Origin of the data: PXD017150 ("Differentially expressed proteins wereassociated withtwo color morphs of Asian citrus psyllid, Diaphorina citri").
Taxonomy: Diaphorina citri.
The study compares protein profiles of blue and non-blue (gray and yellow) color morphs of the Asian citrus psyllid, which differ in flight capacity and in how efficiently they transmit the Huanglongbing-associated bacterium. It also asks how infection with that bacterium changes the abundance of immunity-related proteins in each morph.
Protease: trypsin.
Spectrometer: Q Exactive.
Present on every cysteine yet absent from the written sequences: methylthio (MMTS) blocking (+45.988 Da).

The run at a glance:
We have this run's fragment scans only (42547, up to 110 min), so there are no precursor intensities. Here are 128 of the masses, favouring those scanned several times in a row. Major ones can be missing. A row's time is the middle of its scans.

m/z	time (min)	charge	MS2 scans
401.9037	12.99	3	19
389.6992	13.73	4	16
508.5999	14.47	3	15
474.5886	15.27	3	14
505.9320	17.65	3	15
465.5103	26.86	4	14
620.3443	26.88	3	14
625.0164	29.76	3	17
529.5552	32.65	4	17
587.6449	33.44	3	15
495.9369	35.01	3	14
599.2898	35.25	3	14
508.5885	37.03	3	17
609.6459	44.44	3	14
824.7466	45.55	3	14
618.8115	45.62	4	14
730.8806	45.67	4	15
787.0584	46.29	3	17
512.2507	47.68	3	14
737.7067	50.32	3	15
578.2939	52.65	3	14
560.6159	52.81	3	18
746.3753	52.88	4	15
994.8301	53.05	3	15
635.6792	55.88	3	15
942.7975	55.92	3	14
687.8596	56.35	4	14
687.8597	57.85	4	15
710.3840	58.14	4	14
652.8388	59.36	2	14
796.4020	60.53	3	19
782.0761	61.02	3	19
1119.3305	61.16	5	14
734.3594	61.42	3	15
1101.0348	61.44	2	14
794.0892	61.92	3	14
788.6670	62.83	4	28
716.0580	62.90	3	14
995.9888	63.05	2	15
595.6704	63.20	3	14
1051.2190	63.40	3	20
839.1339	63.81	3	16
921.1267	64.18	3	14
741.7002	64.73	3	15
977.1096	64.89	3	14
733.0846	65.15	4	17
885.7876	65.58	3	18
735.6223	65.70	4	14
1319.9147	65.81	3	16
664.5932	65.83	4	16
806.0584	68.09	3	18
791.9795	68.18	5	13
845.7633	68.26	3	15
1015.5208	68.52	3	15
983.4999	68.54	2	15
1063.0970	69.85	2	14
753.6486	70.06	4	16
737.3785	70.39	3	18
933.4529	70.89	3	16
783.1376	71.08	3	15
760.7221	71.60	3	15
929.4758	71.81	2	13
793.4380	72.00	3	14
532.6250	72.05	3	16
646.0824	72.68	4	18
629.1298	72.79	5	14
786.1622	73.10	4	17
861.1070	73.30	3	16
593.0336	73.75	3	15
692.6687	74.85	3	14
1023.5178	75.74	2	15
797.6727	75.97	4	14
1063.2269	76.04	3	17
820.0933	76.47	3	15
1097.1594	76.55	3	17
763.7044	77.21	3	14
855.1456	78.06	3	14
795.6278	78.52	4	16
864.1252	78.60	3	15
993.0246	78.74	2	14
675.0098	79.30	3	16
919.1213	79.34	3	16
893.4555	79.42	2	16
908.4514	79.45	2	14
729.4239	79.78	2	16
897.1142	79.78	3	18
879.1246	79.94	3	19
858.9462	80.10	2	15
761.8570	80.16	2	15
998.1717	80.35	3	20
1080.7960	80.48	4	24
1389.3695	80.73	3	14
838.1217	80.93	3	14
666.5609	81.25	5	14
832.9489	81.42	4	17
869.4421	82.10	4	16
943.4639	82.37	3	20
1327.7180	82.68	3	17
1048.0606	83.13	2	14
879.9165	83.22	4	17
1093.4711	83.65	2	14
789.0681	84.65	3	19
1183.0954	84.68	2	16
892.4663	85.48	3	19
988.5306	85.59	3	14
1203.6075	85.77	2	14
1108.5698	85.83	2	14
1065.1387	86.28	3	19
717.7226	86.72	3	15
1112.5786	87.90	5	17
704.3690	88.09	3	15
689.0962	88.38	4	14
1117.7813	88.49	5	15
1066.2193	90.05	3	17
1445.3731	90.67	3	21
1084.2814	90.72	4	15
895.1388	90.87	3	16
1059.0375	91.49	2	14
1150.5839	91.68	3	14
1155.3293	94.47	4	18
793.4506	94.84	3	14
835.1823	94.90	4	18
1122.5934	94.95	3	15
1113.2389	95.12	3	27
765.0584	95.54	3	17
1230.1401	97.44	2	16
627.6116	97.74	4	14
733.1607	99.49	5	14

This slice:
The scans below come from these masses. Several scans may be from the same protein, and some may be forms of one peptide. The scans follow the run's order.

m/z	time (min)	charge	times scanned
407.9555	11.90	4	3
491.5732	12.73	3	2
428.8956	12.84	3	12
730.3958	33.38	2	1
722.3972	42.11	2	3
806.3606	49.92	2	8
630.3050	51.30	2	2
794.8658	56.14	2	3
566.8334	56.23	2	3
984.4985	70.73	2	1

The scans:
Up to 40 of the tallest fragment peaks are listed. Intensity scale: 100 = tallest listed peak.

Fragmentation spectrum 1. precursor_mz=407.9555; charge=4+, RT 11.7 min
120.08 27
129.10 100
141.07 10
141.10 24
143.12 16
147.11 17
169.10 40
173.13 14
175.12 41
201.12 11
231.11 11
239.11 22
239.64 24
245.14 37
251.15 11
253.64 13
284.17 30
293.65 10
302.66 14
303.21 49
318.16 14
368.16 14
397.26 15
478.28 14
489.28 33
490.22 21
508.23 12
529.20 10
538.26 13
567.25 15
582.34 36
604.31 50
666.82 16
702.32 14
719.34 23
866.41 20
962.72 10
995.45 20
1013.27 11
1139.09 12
Fragment annotation:
y5	604.31
y2	303.21
y1	175.12
y4^2	245.14
y4	489.28
immonium F	120.08
y6	719.34
y7	866.41
y8	995.45
y11^2	666.82
y5^2	302.66
internal THE	368.16
y12^2	702.32
y5-H2O^2	293.65
internal HEFD	529.20
Top hit: KPAVTHEFDN(deam)GEKR, firm, 99%

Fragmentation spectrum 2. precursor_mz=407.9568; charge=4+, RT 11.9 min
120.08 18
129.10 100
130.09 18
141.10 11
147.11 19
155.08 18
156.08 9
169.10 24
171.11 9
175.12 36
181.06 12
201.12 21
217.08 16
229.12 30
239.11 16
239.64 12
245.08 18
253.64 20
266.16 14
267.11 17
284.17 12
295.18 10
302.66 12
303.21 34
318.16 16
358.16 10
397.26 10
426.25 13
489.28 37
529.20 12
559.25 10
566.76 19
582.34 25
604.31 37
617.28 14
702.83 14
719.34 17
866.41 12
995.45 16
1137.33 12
Same precursor as scan 1 and at about the same time. The peaks in common include that scan's y1, y2, y4, y5, y5^2, y6, y7 and y8.
Fragment annotation:
y5	604.31
y4	489.28
y1	175.12
y2	303.21
y9^2	566.76
immonium F	120.08
y6	719.34
y8	995.45
y10^2	617.28
y7	866.41
y5^2	302.66
Top hit: KPAVTHEFDN(deam)GEKR, firm, 99%

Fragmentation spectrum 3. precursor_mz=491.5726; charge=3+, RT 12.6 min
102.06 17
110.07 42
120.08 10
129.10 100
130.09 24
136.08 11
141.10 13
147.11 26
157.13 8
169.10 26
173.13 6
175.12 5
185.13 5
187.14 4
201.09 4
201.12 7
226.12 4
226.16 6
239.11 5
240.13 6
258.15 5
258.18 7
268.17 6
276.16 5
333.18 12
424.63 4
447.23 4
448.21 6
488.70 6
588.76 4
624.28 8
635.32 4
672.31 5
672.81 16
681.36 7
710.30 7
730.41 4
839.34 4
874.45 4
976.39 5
Relative to scan 1, the neutral mass is about 156.10 Da lighter. Shifted by that mass: scan 1's y2 to 147.11 (y1 here), y4 to 333.18 (y3 here), y5 to 448.21 (y4 here), y7 to 710.30 (y6 here), y8 to 839.34 (y7 here).
Fragment annotation:
y1-H2O	129.10
immonium H	110.07
y1	147.11
internal PA	169.10
y1-NH3	130.09
immonium E	102.06
y12^2	672.81
internal PA-CO	141.10
y3	333.18
immonium F	120.08
y11^2	624.28
y6	710.30
internal VT	201.12
y4	448.21
b2	226.16
internal PAV	268.17
y8^2	488.70
internal VT-CO	173.13
internal TH	239.11
y2	276.16
y2-H2O	258.15
y8	976.39
y7	839.34
b8-NH3^2	447.23
y10^2	588.76
internal PAVTHE	635.32
Top hit: KPAVTHEFDN(deam)GEK, firm, 98%

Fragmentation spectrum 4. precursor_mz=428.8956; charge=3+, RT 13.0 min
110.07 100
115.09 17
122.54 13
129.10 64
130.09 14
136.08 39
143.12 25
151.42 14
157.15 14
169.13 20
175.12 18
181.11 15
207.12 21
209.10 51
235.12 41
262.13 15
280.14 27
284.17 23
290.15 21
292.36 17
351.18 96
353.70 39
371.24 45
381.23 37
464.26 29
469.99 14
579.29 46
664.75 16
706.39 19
Fragment annotation:
immonium H	110.07
b4	351.18
y1-H2O	129.10
b2	209.10
b6	579.29
internal PH	235.12
y6^2	353.70
y3	381.23
b5	464.26
b3	280.14
y2	284.17
internal PH-CO	207.12
b6^2	290.15
y6	706.39
b3-H2O	262.13
a2	181.11
y1-NH3	130.09
Top hit: HAAAIDPVEPHK, firm, 99%

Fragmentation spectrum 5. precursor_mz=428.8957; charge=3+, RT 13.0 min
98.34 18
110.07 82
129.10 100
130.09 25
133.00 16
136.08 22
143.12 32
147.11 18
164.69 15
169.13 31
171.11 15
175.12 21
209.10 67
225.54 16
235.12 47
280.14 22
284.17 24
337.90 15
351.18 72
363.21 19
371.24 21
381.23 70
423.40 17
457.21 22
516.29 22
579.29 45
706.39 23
Same precursor as scan 4 and at about the same time. The peaks in common include scan 4's b2, b3, b4, b6, y2, y3 and y6.
Fragment annotation:
y1-H2O	129.10
immonium H	110.07
b4	351.18
y3	381.23
b2	209.10
internal PH	235.12
b6	579.29
y1-NH3	130.09
y2	284.17
y6	706.39
b3	280.14
y1	147.11
Top hit: HAAAIDPVEPHK, firm, 99%

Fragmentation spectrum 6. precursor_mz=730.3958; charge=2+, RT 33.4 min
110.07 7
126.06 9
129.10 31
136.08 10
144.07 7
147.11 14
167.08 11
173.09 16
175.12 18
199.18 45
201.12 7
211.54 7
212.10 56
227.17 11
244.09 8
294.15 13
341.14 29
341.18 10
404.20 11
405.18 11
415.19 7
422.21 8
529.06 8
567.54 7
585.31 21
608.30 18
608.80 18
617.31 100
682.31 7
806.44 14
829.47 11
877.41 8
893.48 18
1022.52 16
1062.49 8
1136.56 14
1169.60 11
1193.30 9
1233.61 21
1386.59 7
Fragment annotation:
y11^2	617.31
internal PN	212.10
a2	199.18
y1-H2O	129.10
internal PNE	341.14
y11	1233.61
y11-CH4SO^2	585.31
y11-NH3^2	608.80
y11-H2O^2	608.30
y8	893.48
y9	1022.52
y10	1136.56
y7	806.44
y1	147.11
y2	294.15
y3-H2O	404.20
y3-NH3	405.18
b2	227.17
y3	422.21
internal NE	244.09
Top hit: IIPNESGTLIQM(ox)K, firm, 99%

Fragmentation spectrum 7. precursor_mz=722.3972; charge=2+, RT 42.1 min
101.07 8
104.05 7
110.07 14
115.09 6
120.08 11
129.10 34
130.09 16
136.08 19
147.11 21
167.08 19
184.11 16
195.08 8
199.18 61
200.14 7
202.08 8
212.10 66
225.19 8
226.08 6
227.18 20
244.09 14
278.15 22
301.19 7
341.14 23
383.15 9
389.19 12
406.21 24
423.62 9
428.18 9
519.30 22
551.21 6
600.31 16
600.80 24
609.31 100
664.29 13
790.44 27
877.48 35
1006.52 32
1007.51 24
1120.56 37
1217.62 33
Against scan 6, this peptide measures about 16.00 Da lighter. Shared peaks include scan 6's b2 and y1. Moved by the same mass: scan 6's y2 to 278.15, y3 to 406.21, y7 to 790.44, y8 to 877.48, y9 to 1006.52.
Fragment annotation:
y11^2	609.31
internal PN	212.10
a2	199.18
y10	1120.56
y8	877.48
y1-H2O	129.10
y11	1217.62
y9	1006.52
y7	790.44
y11-NH3^2	600.80
y3	406.21
internal PNE	341.14
y4	519.30
y2	278.15
y1	147.11
b2	227.18
internal PN-CO	184.11
y11-H2O^2	600.31
y1-NH3	130.09
internal NE	244.09
y3-NH3	389.19
internal PNES	428.18
immonium Q	101.07
immonium M	104.05
internal NE-H2O	226.08
Top hit: IIPNESGTLIQMK, firm, 99%

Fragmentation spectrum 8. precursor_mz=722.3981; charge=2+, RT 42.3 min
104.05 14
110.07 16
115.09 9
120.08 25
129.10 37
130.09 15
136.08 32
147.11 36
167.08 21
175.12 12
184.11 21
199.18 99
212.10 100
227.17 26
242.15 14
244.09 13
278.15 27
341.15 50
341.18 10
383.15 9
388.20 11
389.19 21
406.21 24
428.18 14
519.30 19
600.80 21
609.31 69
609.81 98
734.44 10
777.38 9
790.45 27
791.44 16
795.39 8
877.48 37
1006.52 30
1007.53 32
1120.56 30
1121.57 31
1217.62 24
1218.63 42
Same precursor as scan 7 and at about the same time. Recurring here: scan 7's y3, y4, y7, y8, y9, y10, y11 and y11^2.
Fragment annotation:
internal PN	212.10
a2	199.18
y11^2 13C	609.81
y11^2	609.31
internal PNE	341.15
y1-H2O	129.10
y8	877.48
y1	147.11
y9 13C	1007.53
y10 13C	1121.57
y10	1120.56
y9	1006.52
y2	278.15
y7	790.45
b2	227.17
y3	406.21
y11	1217.62
y11-NH3^2	600.80
internal PN-CO	184.11
y3-NH3	389.19
y4	519.30
y1-NH3	130.09
internal PNES	428.18
internal IQ	242.15
immonium M	104.05
internal NE	244.09
y3-H2O	388.20
b8-NH3	795.39
Top hit: IIPNESGTLIQMK, firm, 99%

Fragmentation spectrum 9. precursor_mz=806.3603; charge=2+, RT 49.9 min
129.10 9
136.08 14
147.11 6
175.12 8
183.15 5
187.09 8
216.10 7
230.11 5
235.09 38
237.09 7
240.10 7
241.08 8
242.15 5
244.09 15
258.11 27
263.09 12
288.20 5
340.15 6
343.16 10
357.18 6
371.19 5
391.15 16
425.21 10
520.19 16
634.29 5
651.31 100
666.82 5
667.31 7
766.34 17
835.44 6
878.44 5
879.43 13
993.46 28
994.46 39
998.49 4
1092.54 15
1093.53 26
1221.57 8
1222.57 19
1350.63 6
Fragment annotation: no assignments
Top hit: none found

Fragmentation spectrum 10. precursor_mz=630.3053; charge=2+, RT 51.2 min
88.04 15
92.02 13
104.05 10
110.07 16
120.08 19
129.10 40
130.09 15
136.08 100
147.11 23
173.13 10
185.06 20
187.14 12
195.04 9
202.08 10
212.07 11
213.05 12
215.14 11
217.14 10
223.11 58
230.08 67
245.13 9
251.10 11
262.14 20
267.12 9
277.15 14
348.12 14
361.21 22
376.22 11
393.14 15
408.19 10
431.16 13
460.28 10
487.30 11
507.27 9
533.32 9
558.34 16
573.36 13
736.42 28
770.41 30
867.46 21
Fragment annotation:
immonium Y	136.08
b2	230.08
y1-H2O	129.10
y6	736.42
y1	147.11
y3	361.21
y2	262.14
a1	88.04
y1-NH3	130.09
b3	393.14
internal YL	277.15
y5	573.36
b2-NH3	213.05
b2-H2O	212.07
internal YLV	376.22
immonium M	104.05
y4	460.28
internal MYL	408.19
a2	202.08
Top hit: DNYMYLVVDK, firm, 99%

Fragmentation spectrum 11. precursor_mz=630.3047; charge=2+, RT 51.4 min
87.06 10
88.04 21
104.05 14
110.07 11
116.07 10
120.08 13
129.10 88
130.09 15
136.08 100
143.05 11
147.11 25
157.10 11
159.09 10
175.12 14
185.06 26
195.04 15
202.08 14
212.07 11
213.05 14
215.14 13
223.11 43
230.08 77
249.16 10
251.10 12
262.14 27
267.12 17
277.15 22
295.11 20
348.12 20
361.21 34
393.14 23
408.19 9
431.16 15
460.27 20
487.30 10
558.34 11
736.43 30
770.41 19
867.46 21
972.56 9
The same precursor as scan 10 and at about the same time. The peaks in common include that scan's b2, b3, y1, y2, y3, y4 and y6.
Fragment annotation:
immonium Y	136.08
y1-H2O	129.10
b2	230.08
y3	361.21
y6	736.43
y2	262.14
y1	147.11
b3	393.14
internal YL	277.15
a1	88.04
y7	867.46
y4	460.27
internal YM	295.11
internal YM-CO	267.12
y1-NH3	130.09
b2-NH3	213.05
immonium M	104.05
a2	202.08
b2-H2O	212.07
internal YL-CO	249.16
immonium N	87.06
internal MYL	408.19
Top hit: DNYMYLVVDK, firm, 99%

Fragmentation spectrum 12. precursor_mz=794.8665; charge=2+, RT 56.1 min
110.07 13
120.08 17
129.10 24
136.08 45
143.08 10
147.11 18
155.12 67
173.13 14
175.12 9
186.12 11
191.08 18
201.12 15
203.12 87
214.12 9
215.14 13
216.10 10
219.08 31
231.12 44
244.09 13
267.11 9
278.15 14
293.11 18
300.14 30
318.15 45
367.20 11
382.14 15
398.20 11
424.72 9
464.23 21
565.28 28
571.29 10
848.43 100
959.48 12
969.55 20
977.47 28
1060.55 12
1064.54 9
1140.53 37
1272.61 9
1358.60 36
Fragment annotation:
y7	848.43
a2	203.12
immonium Y	136.08
b3	318.15
b2	231.12
y9	1140.53
y11	1358.60
internal MS	219.08
b3-H2O	300.14
y8	977.47
y4	565.28
y1-H2O	129.10
y3	464.23
internal YE	293.11
internal MS-CO	191.08
y1	147.11
internal SMY	382.14
internal VT	201.12
y2	278.15
internal VT-CO	173.13
internal PSVTW	571.29
y7^2	424.72
Top hit: VMSMYEPSVTWMK, firm, 99%

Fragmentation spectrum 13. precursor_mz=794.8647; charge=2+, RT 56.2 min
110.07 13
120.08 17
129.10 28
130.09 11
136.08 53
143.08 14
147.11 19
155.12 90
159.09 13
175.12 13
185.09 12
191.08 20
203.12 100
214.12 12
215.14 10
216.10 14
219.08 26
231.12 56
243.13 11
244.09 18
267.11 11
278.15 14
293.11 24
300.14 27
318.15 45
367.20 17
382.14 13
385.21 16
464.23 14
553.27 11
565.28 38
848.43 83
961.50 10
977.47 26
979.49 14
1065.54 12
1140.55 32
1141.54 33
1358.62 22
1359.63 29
Same precursor as scan 12 and at about the same time. Shared peaks include scan 12's y1, y2, y3, y4, y7, y8, y9 and y11.
Fragment annotation:
a2	203.12
y7	848.43
b2	231.12
immonium Y	136.08
b3	318.15
y4	565.28
y9	1140.55
y11 13C	1359.63
y1-H2O	129.10
b3-H2O	300.14
y8	977.47
internal MS	219.08
internal YE	293.11
y11	1358.62
internal MS-CO	191.08
y1	147.11
internal PSVT	385.21
y3	464.23
y2	278.15
immonium W	159.09
internal SMY	382.14
internal PS	185.09
y1-NH3	130.09
Top hit: VMSMYEPSVTWMK, firm, 99%

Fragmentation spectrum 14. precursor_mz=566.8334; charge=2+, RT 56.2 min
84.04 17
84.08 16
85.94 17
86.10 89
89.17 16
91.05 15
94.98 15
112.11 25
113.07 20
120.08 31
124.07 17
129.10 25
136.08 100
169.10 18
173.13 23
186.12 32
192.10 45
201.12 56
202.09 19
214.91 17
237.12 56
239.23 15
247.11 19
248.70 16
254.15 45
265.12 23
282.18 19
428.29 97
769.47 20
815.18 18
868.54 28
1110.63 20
Fragment annotation:
immonium Y	136.08
y4	428.29
immonium L/I	86.10
a2	237.12
internal TV	201.12
y8	868.54
y1-H2O	129.10
b2	265.12
internal TV-CO	173.13
y7	769.47
internal IPA	282.18
b2-H2O	247.11
internal PA	169.10
immonium K-NH3	84.08
Top hit: YTVDLIPALK, good, 90%

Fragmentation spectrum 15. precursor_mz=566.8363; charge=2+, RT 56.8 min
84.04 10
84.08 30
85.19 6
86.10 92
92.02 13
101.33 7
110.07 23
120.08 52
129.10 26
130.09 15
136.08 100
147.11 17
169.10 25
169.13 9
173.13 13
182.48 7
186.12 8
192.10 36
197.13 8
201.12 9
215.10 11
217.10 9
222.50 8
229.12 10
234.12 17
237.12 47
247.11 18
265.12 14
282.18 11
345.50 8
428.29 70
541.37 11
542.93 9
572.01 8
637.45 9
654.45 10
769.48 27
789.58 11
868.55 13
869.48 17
Same precursor as scan 14. The peaks in common include scan 14's b2, y4, y7 and y8.
Fragment annotation:
immonium Y	136.08
immonium L/I	86.10
y4	428.29
a2	237.12
immonium K-NH3	84.08
y7	769.48
y1-H2O	129.10
internal PA	169.10
b2-H2O	247.11
y1	147.11
y1-NH3	130.09
b2	265.12
y8	868.55
internal TV-CO	173.13
internal IPA	282.18
internal VD	215.10
y5	541.37
y6	654.45
internal TV	201.12
Top hit: YTVDLIPALK, firm, 99%

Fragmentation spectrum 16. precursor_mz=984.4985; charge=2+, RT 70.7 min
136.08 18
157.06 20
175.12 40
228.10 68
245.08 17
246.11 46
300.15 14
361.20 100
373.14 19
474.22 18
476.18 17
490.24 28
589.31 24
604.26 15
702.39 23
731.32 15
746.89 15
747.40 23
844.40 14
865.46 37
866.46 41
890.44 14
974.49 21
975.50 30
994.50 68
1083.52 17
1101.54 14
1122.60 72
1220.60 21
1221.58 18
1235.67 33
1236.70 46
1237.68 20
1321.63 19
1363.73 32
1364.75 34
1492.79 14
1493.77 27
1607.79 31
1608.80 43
Fragment annotation: no assignments
Top hit: not identified
A peptide near this m/z would explain some peaks: SSALDEQLKEYIVEWR, charge 2, m/z 983.50; its peaks: y1 175.12, b3 246.11, y2 361.20, b5 474.22, y3 490.24, y4 589.31, y5 702.39, b7 731.32, y6 865.46, y7 994.50, b10 1101.54, y8 1122.60, y9 1235.67, y10 1363.73, y11 1492.79

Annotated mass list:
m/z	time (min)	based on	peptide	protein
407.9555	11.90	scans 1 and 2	KPAVTHEFDN(deam)GEKR	hydroxyacylglutathione hydrolase (A0A3Q0J3M7)
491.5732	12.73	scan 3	KPAVTHEFDN(deam)GEK	hydroxyacylglutathione hydrolase (A0A3Q0J3M7)
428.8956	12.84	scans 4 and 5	HAAAIDPVEPHK	hydroxyacylglutathione hydrolase (A0A3Q0J3M7)
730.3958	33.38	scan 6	IIPNESGTLIQM(ox)K	Disorganized muscle protein 1-like (A0A1S3DM78)
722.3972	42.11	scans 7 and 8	IIPNESGTLIQMK	Disorganized muscle protein 1-like (A0A1S3DM78)
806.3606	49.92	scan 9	unknown	-
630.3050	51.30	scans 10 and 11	DNYMYLVVDK	hydroxyacylglutathione hydrolase (A0A3Q0J3M7)
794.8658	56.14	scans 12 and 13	VMSMYEPSVTWMK	Disorganized muscle protein 1-like (A0A1S3DM78)
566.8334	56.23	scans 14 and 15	YTVDLIPALK	hydroxyacylglutathione hydrolase (A0A3Q0J3M7)
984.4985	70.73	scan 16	unknown	-

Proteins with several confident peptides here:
- Scans 1, 2, 3, 4, 5, 10, 11, 14 and 15: 5 peptides of hydroxyacylglutathione hydrolase (LOC103512238, A0A3Q0J3M7). These scans cover residues 70-83, 91-110 and 114-125 of its 332 residues.
- Scans 6, 7, 8, 12 and 13: 2 peptides of Disorganized muscle protein 1-like (LOC103521012, A0A1S3DM78). These scans cover residues 180-192 and 396-408 of its 583 residues.